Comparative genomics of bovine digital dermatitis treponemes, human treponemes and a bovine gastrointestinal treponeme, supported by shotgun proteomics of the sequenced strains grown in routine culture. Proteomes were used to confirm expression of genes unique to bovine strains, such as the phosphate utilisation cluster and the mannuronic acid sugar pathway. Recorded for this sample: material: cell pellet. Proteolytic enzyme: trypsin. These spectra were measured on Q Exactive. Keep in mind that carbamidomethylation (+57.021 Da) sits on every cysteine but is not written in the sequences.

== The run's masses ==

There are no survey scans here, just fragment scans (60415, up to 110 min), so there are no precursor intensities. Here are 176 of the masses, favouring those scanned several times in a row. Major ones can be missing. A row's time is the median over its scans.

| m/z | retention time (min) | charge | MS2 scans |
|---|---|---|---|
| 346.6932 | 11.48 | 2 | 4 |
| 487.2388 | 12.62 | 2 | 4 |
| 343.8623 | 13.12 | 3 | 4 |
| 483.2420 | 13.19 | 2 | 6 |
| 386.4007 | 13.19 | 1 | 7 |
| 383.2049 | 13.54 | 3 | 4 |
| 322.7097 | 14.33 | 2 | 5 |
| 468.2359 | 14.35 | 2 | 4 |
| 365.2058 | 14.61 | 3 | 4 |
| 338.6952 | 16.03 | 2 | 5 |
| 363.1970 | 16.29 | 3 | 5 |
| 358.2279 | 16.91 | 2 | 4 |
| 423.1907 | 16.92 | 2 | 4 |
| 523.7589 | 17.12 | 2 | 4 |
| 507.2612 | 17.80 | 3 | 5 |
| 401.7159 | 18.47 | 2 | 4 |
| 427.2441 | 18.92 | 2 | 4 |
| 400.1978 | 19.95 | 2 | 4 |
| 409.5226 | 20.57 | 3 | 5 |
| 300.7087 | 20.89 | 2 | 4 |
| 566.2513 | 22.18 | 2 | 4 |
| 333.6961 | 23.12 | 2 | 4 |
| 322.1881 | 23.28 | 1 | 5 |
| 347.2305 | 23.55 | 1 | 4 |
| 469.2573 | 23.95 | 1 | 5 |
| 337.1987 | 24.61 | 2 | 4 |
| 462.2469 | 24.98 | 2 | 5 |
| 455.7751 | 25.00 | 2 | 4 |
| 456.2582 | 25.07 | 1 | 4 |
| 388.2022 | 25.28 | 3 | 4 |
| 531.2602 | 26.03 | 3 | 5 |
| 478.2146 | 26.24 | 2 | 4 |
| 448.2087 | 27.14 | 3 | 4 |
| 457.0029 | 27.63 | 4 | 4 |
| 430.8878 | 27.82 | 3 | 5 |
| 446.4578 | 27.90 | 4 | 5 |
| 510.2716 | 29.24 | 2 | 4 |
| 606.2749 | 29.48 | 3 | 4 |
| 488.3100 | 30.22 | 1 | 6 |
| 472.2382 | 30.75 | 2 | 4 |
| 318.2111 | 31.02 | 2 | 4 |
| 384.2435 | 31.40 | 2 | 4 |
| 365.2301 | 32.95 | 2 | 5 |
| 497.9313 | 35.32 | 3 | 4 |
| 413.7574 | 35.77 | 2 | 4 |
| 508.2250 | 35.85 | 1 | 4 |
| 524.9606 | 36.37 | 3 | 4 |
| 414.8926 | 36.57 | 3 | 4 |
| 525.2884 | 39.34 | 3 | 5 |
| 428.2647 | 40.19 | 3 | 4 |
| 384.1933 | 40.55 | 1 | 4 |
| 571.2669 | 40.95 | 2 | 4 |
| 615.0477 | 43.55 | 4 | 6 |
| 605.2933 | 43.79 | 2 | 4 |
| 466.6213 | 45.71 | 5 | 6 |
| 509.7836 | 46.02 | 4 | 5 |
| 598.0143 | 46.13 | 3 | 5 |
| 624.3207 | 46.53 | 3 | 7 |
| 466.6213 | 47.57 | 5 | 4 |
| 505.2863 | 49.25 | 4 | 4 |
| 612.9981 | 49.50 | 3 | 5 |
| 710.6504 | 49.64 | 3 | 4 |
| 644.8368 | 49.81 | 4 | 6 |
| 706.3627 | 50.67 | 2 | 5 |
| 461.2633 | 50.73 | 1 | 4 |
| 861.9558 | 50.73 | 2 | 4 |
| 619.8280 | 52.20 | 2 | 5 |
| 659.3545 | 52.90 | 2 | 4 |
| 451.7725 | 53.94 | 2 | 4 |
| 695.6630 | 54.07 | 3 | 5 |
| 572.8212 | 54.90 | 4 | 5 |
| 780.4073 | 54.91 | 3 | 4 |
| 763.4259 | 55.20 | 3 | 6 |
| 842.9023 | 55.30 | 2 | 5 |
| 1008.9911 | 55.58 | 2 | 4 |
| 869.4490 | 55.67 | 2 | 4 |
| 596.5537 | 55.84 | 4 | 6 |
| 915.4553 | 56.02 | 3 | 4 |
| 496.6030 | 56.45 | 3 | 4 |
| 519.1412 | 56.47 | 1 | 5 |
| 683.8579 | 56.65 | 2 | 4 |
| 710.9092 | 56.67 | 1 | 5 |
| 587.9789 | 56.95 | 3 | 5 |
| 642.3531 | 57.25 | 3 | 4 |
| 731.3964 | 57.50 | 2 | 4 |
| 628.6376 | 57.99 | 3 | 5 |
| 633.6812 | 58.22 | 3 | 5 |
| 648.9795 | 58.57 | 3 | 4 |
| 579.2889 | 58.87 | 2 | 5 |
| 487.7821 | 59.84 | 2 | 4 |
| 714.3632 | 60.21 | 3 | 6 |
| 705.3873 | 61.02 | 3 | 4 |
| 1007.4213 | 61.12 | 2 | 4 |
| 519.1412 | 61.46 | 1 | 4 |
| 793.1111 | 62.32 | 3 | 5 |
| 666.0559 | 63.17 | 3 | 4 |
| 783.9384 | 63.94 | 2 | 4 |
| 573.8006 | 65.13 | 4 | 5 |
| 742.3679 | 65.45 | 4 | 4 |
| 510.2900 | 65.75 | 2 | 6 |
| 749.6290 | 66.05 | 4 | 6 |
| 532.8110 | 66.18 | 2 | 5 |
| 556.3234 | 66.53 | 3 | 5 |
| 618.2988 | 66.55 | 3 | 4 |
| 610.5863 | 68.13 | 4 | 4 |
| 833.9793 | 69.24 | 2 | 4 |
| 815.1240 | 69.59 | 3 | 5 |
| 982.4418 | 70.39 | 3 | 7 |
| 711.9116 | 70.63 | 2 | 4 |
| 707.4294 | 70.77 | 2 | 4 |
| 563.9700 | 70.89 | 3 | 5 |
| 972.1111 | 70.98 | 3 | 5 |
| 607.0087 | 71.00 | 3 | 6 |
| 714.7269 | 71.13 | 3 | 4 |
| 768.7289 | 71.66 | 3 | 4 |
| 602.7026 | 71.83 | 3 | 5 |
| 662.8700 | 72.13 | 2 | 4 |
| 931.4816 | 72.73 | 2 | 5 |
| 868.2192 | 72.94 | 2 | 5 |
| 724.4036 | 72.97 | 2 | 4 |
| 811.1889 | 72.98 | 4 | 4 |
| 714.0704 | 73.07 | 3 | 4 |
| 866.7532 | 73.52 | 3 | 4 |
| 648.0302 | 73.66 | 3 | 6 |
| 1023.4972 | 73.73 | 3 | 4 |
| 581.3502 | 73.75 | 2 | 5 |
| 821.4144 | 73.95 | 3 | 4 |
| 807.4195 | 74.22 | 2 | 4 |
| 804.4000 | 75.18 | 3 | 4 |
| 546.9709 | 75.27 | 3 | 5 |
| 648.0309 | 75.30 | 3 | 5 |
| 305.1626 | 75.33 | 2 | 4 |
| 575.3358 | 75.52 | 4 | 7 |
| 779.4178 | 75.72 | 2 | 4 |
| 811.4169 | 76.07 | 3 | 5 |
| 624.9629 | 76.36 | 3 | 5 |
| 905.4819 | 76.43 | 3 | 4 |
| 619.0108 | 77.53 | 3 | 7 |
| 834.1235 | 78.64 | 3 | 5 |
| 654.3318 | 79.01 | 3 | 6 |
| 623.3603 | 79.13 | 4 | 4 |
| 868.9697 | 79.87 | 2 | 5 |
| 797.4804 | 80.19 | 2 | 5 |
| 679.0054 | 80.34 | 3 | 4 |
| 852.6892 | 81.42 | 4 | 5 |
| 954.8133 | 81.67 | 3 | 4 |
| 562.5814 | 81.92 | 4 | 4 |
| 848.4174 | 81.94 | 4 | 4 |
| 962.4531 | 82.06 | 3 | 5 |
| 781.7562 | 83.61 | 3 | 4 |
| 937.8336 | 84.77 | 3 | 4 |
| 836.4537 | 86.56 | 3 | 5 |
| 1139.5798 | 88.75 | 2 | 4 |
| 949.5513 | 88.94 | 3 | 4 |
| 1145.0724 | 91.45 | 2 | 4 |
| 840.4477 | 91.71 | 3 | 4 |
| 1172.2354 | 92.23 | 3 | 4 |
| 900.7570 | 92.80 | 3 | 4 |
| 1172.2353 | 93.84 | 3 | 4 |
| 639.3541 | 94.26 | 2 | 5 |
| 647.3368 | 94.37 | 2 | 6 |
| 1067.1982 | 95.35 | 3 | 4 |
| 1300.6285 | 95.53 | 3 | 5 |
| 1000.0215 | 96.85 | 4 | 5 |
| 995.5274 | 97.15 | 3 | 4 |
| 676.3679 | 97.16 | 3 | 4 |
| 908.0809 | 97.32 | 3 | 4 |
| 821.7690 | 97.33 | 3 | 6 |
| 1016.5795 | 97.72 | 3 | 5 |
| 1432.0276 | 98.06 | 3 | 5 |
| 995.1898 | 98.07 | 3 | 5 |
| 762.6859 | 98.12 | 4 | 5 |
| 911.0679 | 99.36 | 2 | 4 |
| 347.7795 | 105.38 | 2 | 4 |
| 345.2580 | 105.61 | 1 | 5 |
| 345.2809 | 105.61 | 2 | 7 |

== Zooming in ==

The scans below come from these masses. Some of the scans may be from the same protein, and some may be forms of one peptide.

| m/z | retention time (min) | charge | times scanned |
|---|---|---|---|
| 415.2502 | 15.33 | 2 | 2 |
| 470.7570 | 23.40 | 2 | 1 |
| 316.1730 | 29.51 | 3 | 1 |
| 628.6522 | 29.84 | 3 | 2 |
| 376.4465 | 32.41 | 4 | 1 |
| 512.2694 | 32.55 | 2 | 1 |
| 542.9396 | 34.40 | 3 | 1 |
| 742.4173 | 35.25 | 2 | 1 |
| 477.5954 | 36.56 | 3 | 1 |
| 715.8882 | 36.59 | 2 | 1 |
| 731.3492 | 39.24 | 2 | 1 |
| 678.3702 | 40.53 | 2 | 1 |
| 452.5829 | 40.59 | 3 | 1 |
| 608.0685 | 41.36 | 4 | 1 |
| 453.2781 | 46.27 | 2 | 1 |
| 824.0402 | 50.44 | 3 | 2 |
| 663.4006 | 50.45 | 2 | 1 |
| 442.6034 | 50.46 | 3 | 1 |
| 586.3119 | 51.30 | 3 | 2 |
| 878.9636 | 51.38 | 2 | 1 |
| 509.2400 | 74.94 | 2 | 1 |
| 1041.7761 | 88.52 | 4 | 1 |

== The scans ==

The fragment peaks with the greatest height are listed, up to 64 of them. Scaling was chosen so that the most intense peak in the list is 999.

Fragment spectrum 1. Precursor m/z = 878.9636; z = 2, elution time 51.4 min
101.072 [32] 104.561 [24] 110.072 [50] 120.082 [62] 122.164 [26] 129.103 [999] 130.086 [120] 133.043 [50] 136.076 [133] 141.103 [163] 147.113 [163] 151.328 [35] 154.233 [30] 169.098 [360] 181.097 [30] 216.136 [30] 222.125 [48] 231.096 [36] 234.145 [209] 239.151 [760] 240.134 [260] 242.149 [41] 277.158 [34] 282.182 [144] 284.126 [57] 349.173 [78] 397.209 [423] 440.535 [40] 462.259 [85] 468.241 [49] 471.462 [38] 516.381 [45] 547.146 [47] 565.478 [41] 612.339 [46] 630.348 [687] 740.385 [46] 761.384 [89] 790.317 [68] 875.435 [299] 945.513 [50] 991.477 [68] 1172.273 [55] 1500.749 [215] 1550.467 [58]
Hits:
- QKPALDLTEMPALDSK [firm, 99%]
Ion assignments: 101.07 is a1 | 129.10 is y1-H2O | 130.09 is y1-NH3 | 141.10 is internal PA-CO | 147.11 is y1 | 169.10 is internal PA | 216.14 is y2-H2O | 231.10 is internal TE | 234.15 is y2 | 239.15 is b2-H2O | 240.13 is b2-NH3 | 282.18 is internal PAL | 349.17 is y3 | 397.21 is internal PALD | 462.26 is y4 | 612.34 is y6-H2O | 630.35 is y6 | 761.38 is y7 | 991.48 is y9 | 1500.75 is y14

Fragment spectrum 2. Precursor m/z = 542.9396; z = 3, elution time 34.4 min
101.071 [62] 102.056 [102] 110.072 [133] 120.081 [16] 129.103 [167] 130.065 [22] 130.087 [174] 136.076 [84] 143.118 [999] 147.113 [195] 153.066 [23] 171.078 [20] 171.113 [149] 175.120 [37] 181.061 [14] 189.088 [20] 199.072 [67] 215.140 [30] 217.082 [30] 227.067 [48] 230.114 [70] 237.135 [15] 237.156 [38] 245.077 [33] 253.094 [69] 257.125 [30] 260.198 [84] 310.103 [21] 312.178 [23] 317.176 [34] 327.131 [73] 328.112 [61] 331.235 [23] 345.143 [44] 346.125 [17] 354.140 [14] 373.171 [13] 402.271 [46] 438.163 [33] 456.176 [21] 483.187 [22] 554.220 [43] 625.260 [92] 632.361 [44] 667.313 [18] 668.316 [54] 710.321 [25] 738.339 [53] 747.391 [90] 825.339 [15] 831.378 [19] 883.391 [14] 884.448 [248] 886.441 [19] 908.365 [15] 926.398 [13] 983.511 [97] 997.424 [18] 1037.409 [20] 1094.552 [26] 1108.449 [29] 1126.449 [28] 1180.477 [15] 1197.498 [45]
Hits:
- GLEDTQVHDTEAAIK [firm, 99%]
Ion assignments: 101.07 is imm Q | 102.06 is imm E | 110.07 is imm H | 129.10 is y1-H2O | 130.09 is y1-NH3 | 143.12 is a2 | 147.11 is y1 | 171.11 is b2 | 189.09 is internal DT-CO | 199.07 is internal DT-H2O | 217.08 is internal DT | 227.07 is internal ED-H2O | 230.11 is internal TQ | 237.14 is internal VH | 245.08 is internal ED | 253.09 is internal HD | 260.20 is y2 | 327.13 is internal DTQ-H2O | 328.11 is internal EDT-H2O | 331.24 is y3 | 345.14 is internal DTQ | 346.13 is internal EDT | 354.14 is internal HDT | 373.17 is internal TEAA | 402.27 is y4 | 483.19 is internal HDTE | 632.36 is y6 | 747.39 is y7 | 884.45 is y8 | 983.51 is y9 | 1094.55 is y10-NH3

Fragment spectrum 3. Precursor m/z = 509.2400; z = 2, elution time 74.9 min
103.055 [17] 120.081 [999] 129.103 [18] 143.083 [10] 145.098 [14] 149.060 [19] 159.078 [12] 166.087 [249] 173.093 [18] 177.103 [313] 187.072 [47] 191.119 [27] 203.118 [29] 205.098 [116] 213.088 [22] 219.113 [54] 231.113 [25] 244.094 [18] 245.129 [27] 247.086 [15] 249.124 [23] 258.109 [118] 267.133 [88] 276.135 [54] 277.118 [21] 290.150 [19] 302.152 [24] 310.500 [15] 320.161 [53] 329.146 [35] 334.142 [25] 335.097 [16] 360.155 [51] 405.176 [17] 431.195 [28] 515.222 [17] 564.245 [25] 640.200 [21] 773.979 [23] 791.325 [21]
Hits: no peptide assigned

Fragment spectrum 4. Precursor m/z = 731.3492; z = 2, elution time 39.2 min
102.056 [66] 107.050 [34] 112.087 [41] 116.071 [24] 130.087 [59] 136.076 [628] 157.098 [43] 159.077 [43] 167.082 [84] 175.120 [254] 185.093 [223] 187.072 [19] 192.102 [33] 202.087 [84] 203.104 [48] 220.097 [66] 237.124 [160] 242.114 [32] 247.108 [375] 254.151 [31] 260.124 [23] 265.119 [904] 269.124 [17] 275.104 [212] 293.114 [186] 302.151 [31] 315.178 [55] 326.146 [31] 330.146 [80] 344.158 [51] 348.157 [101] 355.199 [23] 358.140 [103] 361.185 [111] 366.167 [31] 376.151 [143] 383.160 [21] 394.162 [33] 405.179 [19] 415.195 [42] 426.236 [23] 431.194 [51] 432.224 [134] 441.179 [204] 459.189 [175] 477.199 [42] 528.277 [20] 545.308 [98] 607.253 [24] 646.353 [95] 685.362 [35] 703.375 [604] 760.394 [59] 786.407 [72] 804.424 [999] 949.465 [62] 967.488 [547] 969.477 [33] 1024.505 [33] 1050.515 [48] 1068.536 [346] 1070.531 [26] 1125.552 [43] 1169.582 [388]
Hits:
- EYTTYTGTLAGER [firm, 99%]
Ion assignments: 102.06 is a1 | 112.09 is imm R-NH3 | 136.08 is imm Y | 159.08 is internal TG | 175.12 is y1 | 185.09 is internal TT-H2O | 187.07 is internal GE | 203.10 is internal TT | 242.11 is internal TGT-H2O | 260.12 is internal TGT | 265.12 is a2 | 275.10 is b2-H2O | 293.11 is b2 | 344.16 is y3-NH3 | 361.19 is y3 | 366.17 is a3 | 376.15 is b3-H2O | 394.16 is b3 | 415.20 is y4-NH3 | 432.22 is y4 | 477.20 is b4-H2O | 528.28 is y5-NH3 | 545.31 is y5 | 646.35 is y6 | 685.36 is y7-H2O | 703.38 is y7 | 786.41 is y8-H2O | 804.42 is y8 | 967.49 is y9 | 1050.52 is y10-H2O | 1068.54 is y10 | 1169.58 is y11

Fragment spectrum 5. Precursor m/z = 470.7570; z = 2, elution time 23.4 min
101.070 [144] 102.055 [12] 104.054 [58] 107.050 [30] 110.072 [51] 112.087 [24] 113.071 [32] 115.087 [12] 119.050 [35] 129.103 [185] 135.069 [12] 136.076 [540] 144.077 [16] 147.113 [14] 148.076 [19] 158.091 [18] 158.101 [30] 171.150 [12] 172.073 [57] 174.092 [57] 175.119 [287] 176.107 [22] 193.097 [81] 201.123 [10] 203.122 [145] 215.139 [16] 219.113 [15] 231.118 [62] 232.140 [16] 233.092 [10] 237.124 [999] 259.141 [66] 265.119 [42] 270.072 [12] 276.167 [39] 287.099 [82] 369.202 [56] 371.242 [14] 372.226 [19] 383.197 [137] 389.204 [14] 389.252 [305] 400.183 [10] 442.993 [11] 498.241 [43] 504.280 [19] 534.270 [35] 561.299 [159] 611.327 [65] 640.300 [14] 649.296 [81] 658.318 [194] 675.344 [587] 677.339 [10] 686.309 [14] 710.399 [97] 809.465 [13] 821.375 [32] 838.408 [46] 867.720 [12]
Hits:
- MVVLEHGR [firm, 99%]
Ion assignments: 102.06 is imm E | 104.05 is imm M | 110.07 is imm H | 112.09 is imm R-NH3 | 158.09 is y1-NH3 | 175.12 is y1 | 203.12 is a2 | 231.12 is b2 | 232.14 is y2 | 369.20 is y3 | 498.24 is y4 | 611.33 is y5 | 710.40 is y6 | 809.47 is y7
Likely co-fragmented peptide: TYNGDLTR/2 at m/z 470.23, with 265.12 is b2 | 276.17 is y2 | 389.25 is y3 | 504.28 is y4 | 561.30 is y5 | 675.34 is y6 | 838.41 is y7

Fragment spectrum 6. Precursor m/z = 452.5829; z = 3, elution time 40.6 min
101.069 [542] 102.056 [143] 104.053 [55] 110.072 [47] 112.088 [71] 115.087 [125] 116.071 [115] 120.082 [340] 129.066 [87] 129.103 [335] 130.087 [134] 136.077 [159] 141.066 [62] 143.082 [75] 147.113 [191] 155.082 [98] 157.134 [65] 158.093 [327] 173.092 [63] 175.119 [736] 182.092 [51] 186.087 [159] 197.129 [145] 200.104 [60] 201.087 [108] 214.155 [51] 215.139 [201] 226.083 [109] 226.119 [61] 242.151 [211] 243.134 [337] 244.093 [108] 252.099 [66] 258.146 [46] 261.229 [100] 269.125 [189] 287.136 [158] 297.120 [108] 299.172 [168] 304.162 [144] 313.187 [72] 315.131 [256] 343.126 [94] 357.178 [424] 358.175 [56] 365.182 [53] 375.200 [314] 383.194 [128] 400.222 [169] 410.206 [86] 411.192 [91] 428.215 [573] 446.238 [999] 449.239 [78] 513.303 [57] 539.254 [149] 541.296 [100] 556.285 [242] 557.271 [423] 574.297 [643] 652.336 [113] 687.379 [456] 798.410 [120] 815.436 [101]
Hits:
- IENALQLQAAER [firm, 99%]
Ion assignments: 102.06 is imm E | 112.09 is imm R-NH3 | 115.09 is internal AA-CO | 143.08 is internal AA | 158.09 is y1-NH3 | 173.09 is internal AE-CO | 175.12 is y1 | 186.09 is internal NA | 200.10 is internal QA | 201.09 is internal AE | 214.16 is internal LQ-CO | 215.14 is a2 | 226.08 is internal EN-H2O | 242.15 is internal LQ | 243.13 is b2 | 244.09 is internal EN | 287.14 is y2-NH3 | 297.12 is internal ENA-H2O | 299.17 is internal NAL | 304.16 is y2 | 313.19 is internal ALQ | 315.13 is internal ENA | 357.18 is b3 | 358.18 is y3-NH3 | 375.20 is y3 | 400.22 is a4 | 410.21 is b4-H2O | 411.19 is b4-NH3 | 428.22 is b4 | 446.24 is y4 | 513.30 is a5 | 541.30 is b5 | 556.29 is y5-H2O | 557.27 is y5-NH3 | 574.30 is y5 | 652.34 is b6-NH3 | 687.38 is y6 | 798.41 is y7-NH3 | 815.44 is y7

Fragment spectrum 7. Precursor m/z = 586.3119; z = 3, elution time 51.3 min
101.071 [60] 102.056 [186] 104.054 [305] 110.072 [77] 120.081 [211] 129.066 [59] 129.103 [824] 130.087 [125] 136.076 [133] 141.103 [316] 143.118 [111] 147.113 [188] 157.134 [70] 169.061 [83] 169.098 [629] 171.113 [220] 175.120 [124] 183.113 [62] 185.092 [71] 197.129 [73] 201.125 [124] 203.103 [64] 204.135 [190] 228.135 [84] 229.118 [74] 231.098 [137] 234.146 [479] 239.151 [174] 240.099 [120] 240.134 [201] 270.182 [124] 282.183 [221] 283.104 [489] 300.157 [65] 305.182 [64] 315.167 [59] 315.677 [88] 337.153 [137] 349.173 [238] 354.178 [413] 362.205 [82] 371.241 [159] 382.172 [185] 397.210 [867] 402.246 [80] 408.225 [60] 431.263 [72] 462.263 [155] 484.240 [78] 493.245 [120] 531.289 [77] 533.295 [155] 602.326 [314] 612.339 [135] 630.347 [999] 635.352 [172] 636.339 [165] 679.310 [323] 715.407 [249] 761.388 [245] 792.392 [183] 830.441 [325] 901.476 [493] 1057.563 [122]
Same neutral mass as scan 1, at another charge and at about the same time. Recurring here: scan 1's y1, y2, y3, y6 and y7.
Hits:
- QKPALDLTEMPALDSK [good, 90%]
Ion assignments: 101.07 is a1 | 102.06 is imm E | 104.05 is imm M | 129.10 is y1-H2O | 130.09 is y1-NH3 | 147.11 is y1 | 169.10 is b3-NH3^2 | 234.15 is y2 | 239.15 is b2-H2O | 240.13 is b2-NH3 | 282.18 is internal PAL | 300.16 is internal ALD | 315.68 is y6^2 | 349.17 is y3 | 397.21 is internal PALD | 408.23 is b4-NH3 | 484.24 is internal PALDS | 533.30 is y5 | 612.34 is y6-H2O | 630.35 is y6 | 635.35 is b6-H2O | 636.34 is b6-NH3 | 761.39 is y7
Likely co-fragmented peptide: LGVADIAEQVR/2 at m/z 585.83, with 171.11 is b2 | 175.12 is y1 | 270.18 is b3 | 402.25 is y3 | 531.29 is y4 | 602.33 is y5 | 715.41 is y6 | 830.44 is y7 | 901.48 is y8 | 1057.56 is y10

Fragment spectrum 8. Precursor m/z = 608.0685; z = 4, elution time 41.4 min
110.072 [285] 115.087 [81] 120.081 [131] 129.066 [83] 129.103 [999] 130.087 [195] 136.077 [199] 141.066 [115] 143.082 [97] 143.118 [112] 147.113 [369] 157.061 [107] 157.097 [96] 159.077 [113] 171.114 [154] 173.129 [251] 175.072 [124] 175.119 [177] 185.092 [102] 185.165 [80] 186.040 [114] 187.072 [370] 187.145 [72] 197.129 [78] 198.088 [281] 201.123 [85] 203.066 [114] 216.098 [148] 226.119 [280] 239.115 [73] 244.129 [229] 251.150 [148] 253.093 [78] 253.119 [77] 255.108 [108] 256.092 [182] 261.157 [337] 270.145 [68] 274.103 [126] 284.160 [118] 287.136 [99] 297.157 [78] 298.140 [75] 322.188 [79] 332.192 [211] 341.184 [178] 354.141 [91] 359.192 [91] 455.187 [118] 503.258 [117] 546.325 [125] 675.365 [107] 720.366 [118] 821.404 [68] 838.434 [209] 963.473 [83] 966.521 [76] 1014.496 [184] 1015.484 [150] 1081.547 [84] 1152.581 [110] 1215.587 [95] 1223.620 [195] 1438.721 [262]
Hits:
- LHAAGSTIIVVTHDPEVADQAER [tentative, 60%]
Ion assignments: 110.07 is imm H | 175.12 is y1 | 251.15 is b2 | 287.14 is y2-NH3 | 322.19 is b3 | 503.26 is y4 | 1081.55 is y21-NH3^2

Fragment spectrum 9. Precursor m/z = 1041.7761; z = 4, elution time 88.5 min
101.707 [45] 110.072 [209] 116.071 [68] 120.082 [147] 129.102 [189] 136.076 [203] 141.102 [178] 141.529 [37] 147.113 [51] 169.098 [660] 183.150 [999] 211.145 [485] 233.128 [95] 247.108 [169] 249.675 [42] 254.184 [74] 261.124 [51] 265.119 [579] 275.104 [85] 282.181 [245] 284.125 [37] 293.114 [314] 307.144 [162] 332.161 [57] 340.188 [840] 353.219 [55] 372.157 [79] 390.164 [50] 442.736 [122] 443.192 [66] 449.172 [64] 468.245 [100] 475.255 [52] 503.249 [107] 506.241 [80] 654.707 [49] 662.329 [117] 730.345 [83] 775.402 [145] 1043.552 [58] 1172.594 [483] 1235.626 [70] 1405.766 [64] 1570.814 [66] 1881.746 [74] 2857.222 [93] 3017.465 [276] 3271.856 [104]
Hits:
- EYAPIEYPAIADFDVTTALKDAAEGLNLPYHLGVAQCK [tentative, 60%]
Ion assignments: 110.07 is imm H | 120.08 is imm F | 129.10 is y1-H2O | 136.08 is imm Y | 147.11 is y1 | 265.12 is a2 | 275.10 is b2-H2O | 282.18 is internal API | 293.11 is b2 | 307.14 is y2 | 332.16 is internal YAP | 340.19 is internal PIE | 353.22 is internal PAIA | 372.16 is internal EYP-H2O | 390.16 is internal EYP | 443.19 is b4-H2O | 468.25 is internal PAIAD | 503.25 is internal PIEY | 506.24 is y4 | 662.33 is y6 | 775.40 is y7 | 1172.59 is y10 | 1235.63 is y23^2 | 3017.47 is y28

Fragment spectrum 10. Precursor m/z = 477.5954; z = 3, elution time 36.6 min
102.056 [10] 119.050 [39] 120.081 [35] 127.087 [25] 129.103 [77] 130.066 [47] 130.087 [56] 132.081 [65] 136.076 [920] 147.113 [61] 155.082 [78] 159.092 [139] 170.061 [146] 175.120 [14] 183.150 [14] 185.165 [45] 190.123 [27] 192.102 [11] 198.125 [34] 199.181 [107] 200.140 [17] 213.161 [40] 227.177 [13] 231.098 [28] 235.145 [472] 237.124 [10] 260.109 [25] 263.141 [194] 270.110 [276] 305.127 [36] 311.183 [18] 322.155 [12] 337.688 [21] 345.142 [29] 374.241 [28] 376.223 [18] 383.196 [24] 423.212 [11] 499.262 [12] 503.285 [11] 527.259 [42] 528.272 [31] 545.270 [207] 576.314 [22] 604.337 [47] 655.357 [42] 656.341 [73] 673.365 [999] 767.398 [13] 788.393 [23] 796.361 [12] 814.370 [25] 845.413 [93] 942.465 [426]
Hits:
- YVILPGDPGRSEK [firm, 99%]
Ion assignments: 102.06 is imm E | 127.09 is internal PG-CO | 129.10 is y1-H2O | 130.07 is y2-NH3^2 | 130.09 is y1-NH3 | 136.08 is imm Y | 147.11 is y1 | 155.08 is internal PG | 185.17 is internal VI-CO | 199.18 is internal IL-CO | 213.16 is internal VI | 227.18 is internal IL | 235.15 is a2 | 263.14 is b2 | 270.11 is internal PGD | 311.18 is internal PGR | 376.22 is b3 | 383.20 is internal LPGD | 423.21 is y8^2 | 527.26 is internal PGRSE | 528.27 is y10^2 | 576.31 is y5 | 655.36 is y6-H2O | 656.34 is y6-NH3 | 673.37 is y6 | 788.39 is y7 | 845.41 is y8 | 942.47 is y9

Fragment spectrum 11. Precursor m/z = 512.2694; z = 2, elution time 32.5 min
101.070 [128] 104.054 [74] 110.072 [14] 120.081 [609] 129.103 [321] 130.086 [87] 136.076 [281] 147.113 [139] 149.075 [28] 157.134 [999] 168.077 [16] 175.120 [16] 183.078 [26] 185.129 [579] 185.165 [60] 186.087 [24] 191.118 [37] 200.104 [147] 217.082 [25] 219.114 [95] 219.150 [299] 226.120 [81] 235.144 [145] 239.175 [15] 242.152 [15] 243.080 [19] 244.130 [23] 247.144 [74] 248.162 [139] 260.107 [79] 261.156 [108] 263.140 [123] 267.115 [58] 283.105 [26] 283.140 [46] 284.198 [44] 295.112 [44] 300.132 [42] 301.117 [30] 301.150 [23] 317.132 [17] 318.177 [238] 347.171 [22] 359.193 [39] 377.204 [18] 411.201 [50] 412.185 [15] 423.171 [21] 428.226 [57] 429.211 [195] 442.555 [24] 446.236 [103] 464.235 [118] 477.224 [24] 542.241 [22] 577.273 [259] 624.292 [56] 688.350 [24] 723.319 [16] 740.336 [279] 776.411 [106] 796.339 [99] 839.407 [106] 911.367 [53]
Hits:
- ALVYMQGNK [firm, 99%]
Ion assignments: 101.07 is imm Q | 104.05 is imm M | 129.10 is y1-H2O | 130.09 is y1-NH3 | 136.08 is imm Y | 147.11 is y1 | 157.13 is a2 | 185.13 is b2 | 186.09 is internal QG | 235.14 is internal VY-CO | 244.13 is y2-NH3 | 260.11 is internal MQ | 261.16 is y2 | 263.14 is internal VY | 267.12 is internal YM-CO | 284.20 is b3 | 295.11 is internal YM | 300.13 is internal QGN | 301.15 is y3-NH3 | 318.18 is y3 | 423.17 is internal YMQ | 428.23 is y4-H2O | 429.21 is y4-NH3 | 446.24 is y4 | 577.27 is y5 | 688.35 is b6-H2O | 723.32 is y6-NH3 | 740.34 is y6 | 839.41 is y7

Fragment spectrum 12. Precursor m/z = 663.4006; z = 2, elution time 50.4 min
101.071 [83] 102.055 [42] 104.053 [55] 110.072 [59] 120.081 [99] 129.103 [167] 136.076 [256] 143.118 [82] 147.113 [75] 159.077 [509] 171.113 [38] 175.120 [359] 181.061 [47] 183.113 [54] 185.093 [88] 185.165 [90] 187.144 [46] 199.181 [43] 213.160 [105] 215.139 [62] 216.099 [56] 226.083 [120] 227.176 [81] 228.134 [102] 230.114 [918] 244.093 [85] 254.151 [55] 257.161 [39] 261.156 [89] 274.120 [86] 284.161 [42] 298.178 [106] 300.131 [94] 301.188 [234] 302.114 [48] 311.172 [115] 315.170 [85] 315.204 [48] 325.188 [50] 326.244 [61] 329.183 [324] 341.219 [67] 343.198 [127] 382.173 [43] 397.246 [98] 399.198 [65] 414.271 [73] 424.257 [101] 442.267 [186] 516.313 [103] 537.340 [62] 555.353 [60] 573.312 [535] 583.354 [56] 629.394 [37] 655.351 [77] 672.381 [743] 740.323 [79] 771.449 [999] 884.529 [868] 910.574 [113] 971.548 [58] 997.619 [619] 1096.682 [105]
Hits:
- TGAVLLVVGNQVR [firm, 99%]
Ion assignments: 101.07 is imm Q | 143.12 is internal AV-CO | 159.08 is b2 | 171.11 is internal AV | 175.12 is y1 | 185.17 is internal VL-CO | 199.18 is internal LL-CO | 213.16 is internal VL | 227.18 is internal LL | 228.13 is internal QV | 230.11 is b3 | 257.16 is y2-NH3 | 300.13 is internal GNQ | 301.19 is a4 | 311.17 is b4-H2O | 326.24 is internal VLL | 329.18 is b4 | 341.22 is internal GAVL | 399.20 is internal VGNQ | 414.27 is a5 | 424.26 is b5-H2O | 442.27 is b5 | 537.34 is b6-H2O | 555.35 is b6 | 573.31 is y5 | 655.35 is y6-NH3 | 672.38 is y6 | 771.45 is y7 | 884.53 is y8 | 997.62 is y9 | 1096.68 is y10

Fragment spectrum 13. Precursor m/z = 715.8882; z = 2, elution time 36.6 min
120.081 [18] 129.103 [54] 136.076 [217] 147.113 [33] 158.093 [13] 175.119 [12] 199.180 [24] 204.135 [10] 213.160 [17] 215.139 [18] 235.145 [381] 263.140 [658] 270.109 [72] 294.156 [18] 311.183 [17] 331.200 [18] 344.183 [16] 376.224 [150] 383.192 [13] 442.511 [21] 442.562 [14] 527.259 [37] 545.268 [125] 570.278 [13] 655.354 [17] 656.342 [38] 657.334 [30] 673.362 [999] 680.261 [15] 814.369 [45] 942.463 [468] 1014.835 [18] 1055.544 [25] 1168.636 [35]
Same neutral mass as scan 10, in a different charge state and at about the same time. The peaks in common include that scan's b2, b3, y1, y6 and y9.
Hits:
- YVILPGDPGRSEK [good, 90%]
Ion assignments: 129.10 is y1-H2O | 136.08 is imm Y | 147.11 is y1 | 213.16 is internal VI | 235.15 is a2 | 263.14 is b2 | 270.11 is internal PGD | 311.18 is internal PGR | 376.22 is b3 | 383.19 is internal LPGD | 527.26 is internal PGRSE | 655.35 is y6-H2O | 656.34 is y6-NH3 | 673.36 is y6 | 942.46 is y9 | 1055.54 is y10 | 1168.64 is y11

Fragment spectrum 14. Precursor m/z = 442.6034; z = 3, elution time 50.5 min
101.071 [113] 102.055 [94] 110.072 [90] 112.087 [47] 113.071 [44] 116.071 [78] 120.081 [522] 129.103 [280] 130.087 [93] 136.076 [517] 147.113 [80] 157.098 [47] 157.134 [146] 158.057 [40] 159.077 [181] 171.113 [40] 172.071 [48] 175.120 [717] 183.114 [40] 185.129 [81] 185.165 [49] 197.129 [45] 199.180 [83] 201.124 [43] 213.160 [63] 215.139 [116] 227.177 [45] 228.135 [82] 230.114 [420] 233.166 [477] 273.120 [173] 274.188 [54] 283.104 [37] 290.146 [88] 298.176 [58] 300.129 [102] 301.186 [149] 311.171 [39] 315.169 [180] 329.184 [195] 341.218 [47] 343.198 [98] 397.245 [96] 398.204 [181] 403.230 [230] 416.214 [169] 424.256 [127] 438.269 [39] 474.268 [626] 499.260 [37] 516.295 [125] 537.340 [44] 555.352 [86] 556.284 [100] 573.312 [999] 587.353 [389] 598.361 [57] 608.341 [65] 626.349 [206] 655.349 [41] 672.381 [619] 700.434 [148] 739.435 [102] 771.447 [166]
Same neutral mass as scan 12, at another charge and at about the same time. The peaks in common include that scan's b2, b3, b4, b6, y1, y5, y6 and y7.
Hits:
- TGAVLLVVGNQVR [firm, 99%]
Ion assignments: 101.07 is imm Q | 112.09 is imm R-NH3 | 159.08 is b2 | 175.12 is y1 | 228.14 is internal GAV | 230.11 is b3 | 274.19 is y2 | 300.13 is internal GNQ | 301.19 is a4 | 311.17 is b4-H2O | 329.18 is b4 | 341.22 is internal GAVL | 424.26 is b5-H2O | 499.26 is y4-NH3 | 516.30 is y4 | 537.34 is b6-H2O | 555.35 is b6 | 556.28 is y5-NH3 | 573.31 is y5 | 655.35 is y6-NH3 | 672.38 is y6 | 771.45 is y7

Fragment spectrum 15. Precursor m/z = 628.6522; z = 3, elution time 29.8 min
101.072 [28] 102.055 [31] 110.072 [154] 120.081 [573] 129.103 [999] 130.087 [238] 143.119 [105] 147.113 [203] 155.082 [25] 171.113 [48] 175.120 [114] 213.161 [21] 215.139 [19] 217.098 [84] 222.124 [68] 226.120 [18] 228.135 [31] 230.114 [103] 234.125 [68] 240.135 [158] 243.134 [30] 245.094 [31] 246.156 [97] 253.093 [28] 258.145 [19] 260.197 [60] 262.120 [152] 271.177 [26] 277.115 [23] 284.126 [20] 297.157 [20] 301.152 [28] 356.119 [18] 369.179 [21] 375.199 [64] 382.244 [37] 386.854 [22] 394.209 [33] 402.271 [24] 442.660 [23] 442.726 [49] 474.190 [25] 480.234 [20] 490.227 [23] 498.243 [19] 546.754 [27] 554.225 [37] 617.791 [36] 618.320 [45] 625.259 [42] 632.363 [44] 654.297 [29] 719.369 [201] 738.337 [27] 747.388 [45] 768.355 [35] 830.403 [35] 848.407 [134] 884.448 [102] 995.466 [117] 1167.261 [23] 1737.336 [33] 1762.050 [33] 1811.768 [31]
Compared with scan 2, this peptide measures about 257.14 Da heavier. Shared peaks include scan 2's y1, y2, y4, y6, y7 and y8.
Hits:
- EKGLEDTQVHDTEAAIK [good, 90%]
Ion assignments: 101.07 is imm Q | 102.06 is a1 | 110.07 is imm H | 129.10 is y1-H2O | 130.09 is y1-NH3 | 147.11 is y1 | 240.14 is b2-H2O | 258.15 is b2 | 260.20 is y2 | 297.16 is b3-H2O | 402.27 is y4 | 442.73 is y8^2 | 617.79 is b11-H2O^2 | 632.36 is y6 | 747.39 is y7 | 768.36 is b14-H2O^2 | 884.45 is y8
Likely co-fragmented peptide: FNFETKDEAR/2 at m/z 628.80, with 175.12 is y1 | 246.16 is y2 | 262.12 is b2 | 375.20 is y3 | 490.23 is y4 | 618.32 is y5 | 719.37 is y6 | 848.41 is y7

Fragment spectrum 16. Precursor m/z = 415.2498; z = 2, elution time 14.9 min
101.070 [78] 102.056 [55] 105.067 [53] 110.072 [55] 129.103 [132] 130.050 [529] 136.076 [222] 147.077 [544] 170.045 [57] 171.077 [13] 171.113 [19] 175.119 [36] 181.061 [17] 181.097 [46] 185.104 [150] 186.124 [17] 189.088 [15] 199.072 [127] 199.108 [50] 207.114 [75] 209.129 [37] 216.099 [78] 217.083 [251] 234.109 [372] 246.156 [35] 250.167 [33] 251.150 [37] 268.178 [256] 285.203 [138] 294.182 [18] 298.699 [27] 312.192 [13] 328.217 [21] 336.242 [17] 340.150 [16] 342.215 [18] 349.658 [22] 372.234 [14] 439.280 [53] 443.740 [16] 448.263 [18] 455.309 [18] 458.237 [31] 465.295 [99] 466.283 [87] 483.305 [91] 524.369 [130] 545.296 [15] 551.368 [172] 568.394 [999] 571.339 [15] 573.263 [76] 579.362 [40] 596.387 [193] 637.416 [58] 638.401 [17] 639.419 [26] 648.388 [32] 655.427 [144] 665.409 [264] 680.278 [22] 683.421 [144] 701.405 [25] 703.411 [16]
Hits:
- KRPTISQ [firm, 99%]
Ion assignments: 101.07 is imm Q | 130.05 is y1-NH3 | 147.08 is y1 | 171.11 is internal PT-CO | 181.10 is internal PT-H2O | 199.11 is internal PT | 216.10 is y2-H2O | 217.08 is y2-NH3 | 234.11 is y2 | 268.18 is b2-NH3 | 285.20 is b2 | 294.18 is internal PTI-H2O | 298.70 is b5^2 | 312.19 is internal PTI | 342.22 is b6^2 | 455.31 is a4 | 465.30 is b4-H2O | 466.28 is b4-NH3 | 483.31 is b4 | 545.30 is y5 | 568.39 is a5 | 579.36 is b5-NH3 | 596.39 is b5 | 655.43 is a6 | 665.41 is b6-H2O | 683.42 is b6 | 701.41 is y6

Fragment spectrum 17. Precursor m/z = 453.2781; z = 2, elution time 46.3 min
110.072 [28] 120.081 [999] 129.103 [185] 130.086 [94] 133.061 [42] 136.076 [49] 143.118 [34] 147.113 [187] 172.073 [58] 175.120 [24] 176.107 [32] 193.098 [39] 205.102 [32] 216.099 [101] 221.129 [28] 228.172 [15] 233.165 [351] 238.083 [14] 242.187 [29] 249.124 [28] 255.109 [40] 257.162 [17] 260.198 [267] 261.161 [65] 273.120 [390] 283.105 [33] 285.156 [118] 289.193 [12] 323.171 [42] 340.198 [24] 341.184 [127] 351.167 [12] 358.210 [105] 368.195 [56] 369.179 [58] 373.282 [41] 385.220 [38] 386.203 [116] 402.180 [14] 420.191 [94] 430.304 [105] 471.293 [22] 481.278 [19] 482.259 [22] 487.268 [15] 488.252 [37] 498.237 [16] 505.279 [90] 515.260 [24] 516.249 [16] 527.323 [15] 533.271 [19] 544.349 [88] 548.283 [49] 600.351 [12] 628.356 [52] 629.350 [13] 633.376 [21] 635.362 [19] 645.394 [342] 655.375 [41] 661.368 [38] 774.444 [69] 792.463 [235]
Hits:
- IFTNGLLK [firm, 98%]
Ion assignments: 120.08 is imm F | 129.10 is y1-H2O | 130.09 is y1-NH3 | 147.11 is y1 | 172.07 is internal NG | 216.10 is internal TN | 221.13 is internal FT-CO | 233.17 is a2 | 242.19 is y2-H2O | 249.12 is internal FT | 255.11 is internal TNG-H2O | 260.20 is y2 | 261.16 is b2 | 273.12 is internal TNG | 285.16 is internal NGL | 373.28 is y3 | 386.20 is internal TNGL | 420.19 is internal FTNG | 430.30 is y4 | 505.28 is a5 | 515.26 is b5-H2O | 516.25 is b5-NH3 | 527.32 is y5-NH3 | 533.27 is b5 | 544.35 is y5 | 645.39 is y6 | 792.46 is y7

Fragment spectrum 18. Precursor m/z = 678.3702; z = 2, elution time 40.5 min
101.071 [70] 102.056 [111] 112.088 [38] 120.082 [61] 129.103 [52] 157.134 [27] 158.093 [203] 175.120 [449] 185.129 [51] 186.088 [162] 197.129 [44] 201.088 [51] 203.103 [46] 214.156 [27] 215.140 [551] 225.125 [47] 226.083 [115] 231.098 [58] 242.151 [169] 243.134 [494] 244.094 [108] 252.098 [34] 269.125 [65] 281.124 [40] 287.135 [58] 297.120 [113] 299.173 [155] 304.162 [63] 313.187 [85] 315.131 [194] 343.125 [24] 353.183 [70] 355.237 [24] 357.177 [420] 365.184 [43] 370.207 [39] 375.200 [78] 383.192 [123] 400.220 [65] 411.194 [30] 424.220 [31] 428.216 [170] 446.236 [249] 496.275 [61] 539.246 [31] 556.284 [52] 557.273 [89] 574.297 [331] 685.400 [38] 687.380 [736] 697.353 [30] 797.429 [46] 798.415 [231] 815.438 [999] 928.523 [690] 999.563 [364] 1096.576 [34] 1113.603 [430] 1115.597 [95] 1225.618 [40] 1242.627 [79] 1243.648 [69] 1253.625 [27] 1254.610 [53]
Same neutral mass as scan 6, in a different charge state and at about the same time. The peaks in common include scan 6's b4, y1, y2, y3, y4, y5, y6 and y7.
Hits:
- IENALQLQAAER [firm, 99%]
Ion assignments: 101.07 is imm Q | 102.06 is imm E | 112.09 is imm R-NH3 | 157.13 is internal AL-CO | 158.09 is y1-NH3 | 175.12 is y1 | 185.13 is internal AL | 186.09 is internal NA | 201.09 is internal AE | 214.16 is internal LQ-CO | 215.14 is a2 | 225.13 is b2-H2O | 226.08 is internal EN-H2O | 242.15 is internal LQ | 243.13 is b2 | 244.09 is internal EN | 287.14 is y2-NH3 | 297.12 is internal ENA-H2O | 299.17 is internal NAL | 304.16 is y2 | 313.19 is internal ALQ | 315.13 is internal ENA | 355.24 is internal LQL | 357.18 is b3 | 370.21 is internal QLQ | 375.20 is y3 | 400.22 is a4 | 428.22 is b4 | 446.24 is y4 | 556.28 is y5-H2O | 557.27 is y5-NH3 | 574.30 is y5 | 687.38 is y6 | 797.43 is y7-H2O | 798.42 is y7-NH3 | 815.44 is y7 | 928.52 is y8 | 999.56 is y9 | 1096.58 is y10-NH3 | 1113.60 is y10 | 1225.62 is y11-NH3

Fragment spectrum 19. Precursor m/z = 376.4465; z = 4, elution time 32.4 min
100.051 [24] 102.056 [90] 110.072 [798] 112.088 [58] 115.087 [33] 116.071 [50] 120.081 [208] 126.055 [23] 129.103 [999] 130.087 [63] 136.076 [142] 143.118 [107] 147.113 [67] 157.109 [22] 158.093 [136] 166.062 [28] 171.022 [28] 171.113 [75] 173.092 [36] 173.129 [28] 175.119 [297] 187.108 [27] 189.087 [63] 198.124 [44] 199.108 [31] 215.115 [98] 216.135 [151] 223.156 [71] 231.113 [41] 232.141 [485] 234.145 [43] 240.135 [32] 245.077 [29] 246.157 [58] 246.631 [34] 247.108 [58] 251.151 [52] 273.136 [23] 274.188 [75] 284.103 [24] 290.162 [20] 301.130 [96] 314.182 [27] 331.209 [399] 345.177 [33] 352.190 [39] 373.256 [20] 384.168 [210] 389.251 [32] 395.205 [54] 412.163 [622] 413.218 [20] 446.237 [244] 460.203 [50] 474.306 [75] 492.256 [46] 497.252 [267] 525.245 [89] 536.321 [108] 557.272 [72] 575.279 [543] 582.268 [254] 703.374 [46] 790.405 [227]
Hits:
- EYHIGLSKEDVGR [firm, 99%]
Ion assignments: 102.06 is a1 | 110.07 is imm H | 112.09 is imm R-NH3 | 136.08 is imm Y | 143.12 is internal IG-CO | 157.11 is y1-H2O | 158.09 is y1-NH3 | 171.11 is internal IG | 175.12 is y1 | 198.12 is internal SK-H2O | 215.12 is y2-NH3 | 216.14 is internal SK | 223.16 is internal HI-CO | 232.14 is y2 | 245.08 is internal ED | 251.15 is internal HI | 273.14 is internal YH-CO | 301.13 is internal YH | 314.18 is y3-NH3 | 331.21 is y3 | 345.18 is internal SKE | 352.19 is y6^2 | 412.16 is b3-H2O | 446.24 is y4 | 460.20 is internal SKED | 525.25 is b4-H2O | 557.27 is y5-H2O | 575.28 is y5 | 582.27 is b5-H2O | 703.37 is y6 | 790.41 is y7

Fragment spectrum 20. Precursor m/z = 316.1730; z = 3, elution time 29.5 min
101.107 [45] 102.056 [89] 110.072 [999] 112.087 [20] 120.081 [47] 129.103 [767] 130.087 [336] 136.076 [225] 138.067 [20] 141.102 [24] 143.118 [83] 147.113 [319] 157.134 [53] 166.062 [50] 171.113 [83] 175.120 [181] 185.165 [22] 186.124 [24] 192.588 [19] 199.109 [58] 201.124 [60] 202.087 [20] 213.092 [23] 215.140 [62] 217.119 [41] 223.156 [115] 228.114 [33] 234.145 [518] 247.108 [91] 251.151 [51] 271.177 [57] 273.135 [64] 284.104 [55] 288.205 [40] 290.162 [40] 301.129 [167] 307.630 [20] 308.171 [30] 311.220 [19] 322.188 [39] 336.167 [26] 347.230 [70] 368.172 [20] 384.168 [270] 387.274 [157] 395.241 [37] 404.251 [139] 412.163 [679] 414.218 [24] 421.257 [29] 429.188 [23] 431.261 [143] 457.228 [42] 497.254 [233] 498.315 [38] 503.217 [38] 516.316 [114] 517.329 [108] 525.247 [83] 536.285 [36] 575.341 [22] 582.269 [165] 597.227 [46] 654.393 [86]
Hits:
- EYHIGLSK [firm, 99%]
Ion assignments: 101.11 is imm K | 102.06 is a1 | 110.07 is imm H | 129.10 is y1-H2O | 130.09 is y1-NH3 | 136.08 is imm Y | 143.12 is internal IG-CO | 147.11 is y1 | 171.11 is internal IG | 201.12 is internal LS | 217.12 is y2-NH3 | 223.16 is internal HI-CO | 234.15 is y2 | 251.15 is internal HI | 273.14 is internal YH-CO | 301.13 is internal YH | 308.17 is internal HIG | 347.23 is y3 | 404.25 is y4 | 412.16 is b3-H2O | 414.22 is internal YHI | 421.26 is internal HIGL | 525.25 is b4-H2O | 582.27 is b5-H2O | 654.39 is y6

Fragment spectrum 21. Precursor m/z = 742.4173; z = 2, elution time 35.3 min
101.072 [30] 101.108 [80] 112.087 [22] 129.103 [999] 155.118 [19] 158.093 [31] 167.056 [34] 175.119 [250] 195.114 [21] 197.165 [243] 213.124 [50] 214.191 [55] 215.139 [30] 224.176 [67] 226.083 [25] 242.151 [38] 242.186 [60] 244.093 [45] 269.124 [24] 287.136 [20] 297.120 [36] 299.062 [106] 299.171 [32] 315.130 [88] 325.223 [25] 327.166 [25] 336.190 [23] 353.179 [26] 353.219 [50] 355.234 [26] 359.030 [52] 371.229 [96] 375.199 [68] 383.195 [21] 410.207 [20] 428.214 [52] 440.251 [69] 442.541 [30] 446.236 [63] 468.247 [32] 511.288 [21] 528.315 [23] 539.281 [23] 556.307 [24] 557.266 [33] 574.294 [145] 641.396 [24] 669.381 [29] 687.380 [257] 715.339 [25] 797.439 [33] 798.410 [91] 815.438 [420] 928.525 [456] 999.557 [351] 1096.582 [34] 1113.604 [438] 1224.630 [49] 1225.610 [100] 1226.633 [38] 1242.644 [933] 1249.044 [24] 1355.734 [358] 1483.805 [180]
Relative to scan 6, the neutral mass is about 128.09 Da heavier. Recurring here: that scan's y1, y3, y4, y5, y6 and y7. Moved by the same mass: scan 6's b2 to 371.23 (b3 here), b4 to 556.31 (b5 here).
Hits:
- KIENALQLQAAER [firm, 99%]
Ion assignments: 101.07 is imm Q | 101.11 is a1 | 112.09 is imm R-NH3 | 158.09 is y1-NH3 | 175.12 is y1 | 214.19 is a2 | 224.18 is b2-H2O | 226.08 is internal EN-H2O | 242.15 is internal LQ | 242.19 is b2 | 244.09 is internal EN | 287.14 is y2-NH3 | 297.12 is internal ENA-H2O | 299.17 is internal NAL | 315.13 is internal ENA | 353.22 is b3-H2O | 355.23 is internal LQL | 371.23 is b3 | 375.20 is y3 | 428.21 is internal IENA | 446.24 is y4 | 468.25 is b4-NH3 | 511.29 is b9-NH3^2 | 528.32 is a5 | 539.28 is b5-NH3 | 556.31 is b5 | 557.27 is y5-NH3 | 574.29 is y5 | 687.38 is y6 | 798.41 is y7-NH3 | 815.44 is y7 | 928.53 is y8 | 999.56 is y9 | 1096.58 is y10-NH3 | 1113.60 is y10 | 1224.63 is y11-H2O | 1225.61 is y11-NH3 | 1242.64 is y11 | 1355.73 is y12

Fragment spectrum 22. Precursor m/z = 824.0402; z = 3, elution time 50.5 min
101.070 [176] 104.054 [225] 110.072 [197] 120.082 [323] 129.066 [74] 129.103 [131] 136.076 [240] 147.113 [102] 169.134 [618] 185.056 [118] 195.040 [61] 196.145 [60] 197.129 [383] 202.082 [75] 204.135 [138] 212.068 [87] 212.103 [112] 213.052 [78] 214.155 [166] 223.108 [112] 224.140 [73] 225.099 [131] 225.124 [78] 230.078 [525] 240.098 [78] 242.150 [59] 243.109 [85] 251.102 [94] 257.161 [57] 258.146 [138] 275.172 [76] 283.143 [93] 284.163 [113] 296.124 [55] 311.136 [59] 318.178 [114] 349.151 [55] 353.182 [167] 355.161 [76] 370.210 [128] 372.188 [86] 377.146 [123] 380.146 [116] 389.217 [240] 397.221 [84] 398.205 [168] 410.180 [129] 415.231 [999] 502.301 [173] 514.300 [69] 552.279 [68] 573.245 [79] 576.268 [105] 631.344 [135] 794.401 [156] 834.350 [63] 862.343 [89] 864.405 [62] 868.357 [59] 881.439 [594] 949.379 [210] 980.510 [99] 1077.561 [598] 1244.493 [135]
Hits:
- DNFYGQHSPDTMPVSYELNQK [firm, 99%]
Ion assignments: 101.07 is imm Q | 104.05 is imm M | 110.07 is imm H | 120.08 is imm F | 129.10 is y1-H2O | 136.08 is imm Y | 147.11 is y1 | 169.13 is internal PV-CO | 197.13 is internal PV | 202.08 is a2 | 212.07 is b2-H2O | 213.05 is b2-NH3 | 223.11 is internal SY-CO | 225.10 is internal HS | 230.08 is b2 | 243.11 is internal NQ | 251.10 is internal SY | 257.16 is y2-H2O | 258.15 is y2-NH3 | 275.17 is y2 | 284.16 is internal PVS | 349.15 is a3 | 372.19 is y3-NH3 | 377.15 is b3 | 380.15 is internal SYE | 389.22 is y3 | 410.18 is internal GQHS | 502.30 is y4 | 576.27 is internal PVSYE | 631.34 is y5 | 794.40 is y6 | 834.35 is a7 | 862.34 is b7 | 864.41 is y7-NH3 | 881.44 is y7 | 949.38 is b8 | 980.51 is y8 | 1077.56 is y9 | 1244.49 is b11-H2O
Likely co-fragmented peptide: QLQQADTFSLVPNGK/2 at m/z 823.43, with 204.14 is y2 | 242.15 is b2 | 318.18 is y3 | 370.21 is b3 | 415.23 is y4 | 514.30 is y5

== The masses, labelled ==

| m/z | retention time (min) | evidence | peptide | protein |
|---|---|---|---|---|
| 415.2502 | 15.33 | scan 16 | KRPTISQ | yvrO |
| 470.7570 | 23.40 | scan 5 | MVVLEHGR | yvrO |
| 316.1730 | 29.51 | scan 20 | EYHIGLSK | udp |
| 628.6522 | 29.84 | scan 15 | EKGLEDTQVHDTEAAIK | udp |
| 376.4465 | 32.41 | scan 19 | EYHIGLSKEDVGR | udp |
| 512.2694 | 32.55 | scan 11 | ALVYMQGNK | udp |
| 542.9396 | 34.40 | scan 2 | GLEDTQVHDTEAAIK | udp |
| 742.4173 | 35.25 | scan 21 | KIENALQLQAAER | rnfE |
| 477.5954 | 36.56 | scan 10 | YVILPGDPGRSEK | udp |
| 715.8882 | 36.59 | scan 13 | YVILPGDPGRSEK | udp |
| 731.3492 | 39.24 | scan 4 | EYTTYTGTLAGER | udp |
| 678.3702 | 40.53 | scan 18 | IENALQLQAAER | rnfE |
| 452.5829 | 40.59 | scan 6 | IENALQLQAAER | rnfE |
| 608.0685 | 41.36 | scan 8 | LHAAGSTIIVVTHDPEVADQAER (uncertain) | yvrO, if the peptide is right |
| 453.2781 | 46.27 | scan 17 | IFTNGLLK | rnfE |
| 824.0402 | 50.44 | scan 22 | DNFYGQHSPDTMPVSYELNQK | udp |
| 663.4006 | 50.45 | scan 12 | TGAVLLVVGNQVR | udp |
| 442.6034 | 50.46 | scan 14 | TGAVLLVVGNQVR | udp |
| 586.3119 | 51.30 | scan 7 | QKPALDLTEMPALDSK | Uncharacterized protein (A0A0B7GX56) |
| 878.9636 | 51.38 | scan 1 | QKPALDLTEMPALDSK | Uncharacterized protein (A0A0B7GX56) |
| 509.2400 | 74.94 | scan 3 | unknown | - |
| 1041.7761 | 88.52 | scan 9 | EYAPIEYPAIADFDVTTALKDAAEGLNLPYHLGVAQCK (uncertain) | udp, if the peptide is right |

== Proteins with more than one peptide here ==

- Scans 2, 4, 10, 11, 12, 13, 14, 15, 19, 20 and 22: 9 peptides of Uridine phosphorylase (udp, A0A0B7GXK4, Treponema phagedenis). These scans cover residues 2-36, 52-64, 163-183, 213-225 and 227-243 of its 259 residues. Scan 9 may belong here too.
- Scans 5 and 16: 2 peptides of Uncharacterized ABC transporter ATP-binding protein YvrO (yvrO, A0A0B7GVA6, Treponema phagedenis). These scans cover residues 205-212 and 222-228 of its 228 residues. Scan 8 may belong here too.
- Scans 6, 17, 18 and 21: 3 peptides of Ion-translocating oxidoreductase complex subunit E (rnfE, A0A0B7GRE1, Treponema phagedenis). These scans cover residues 7-14 and 203-215 of its 263 residues.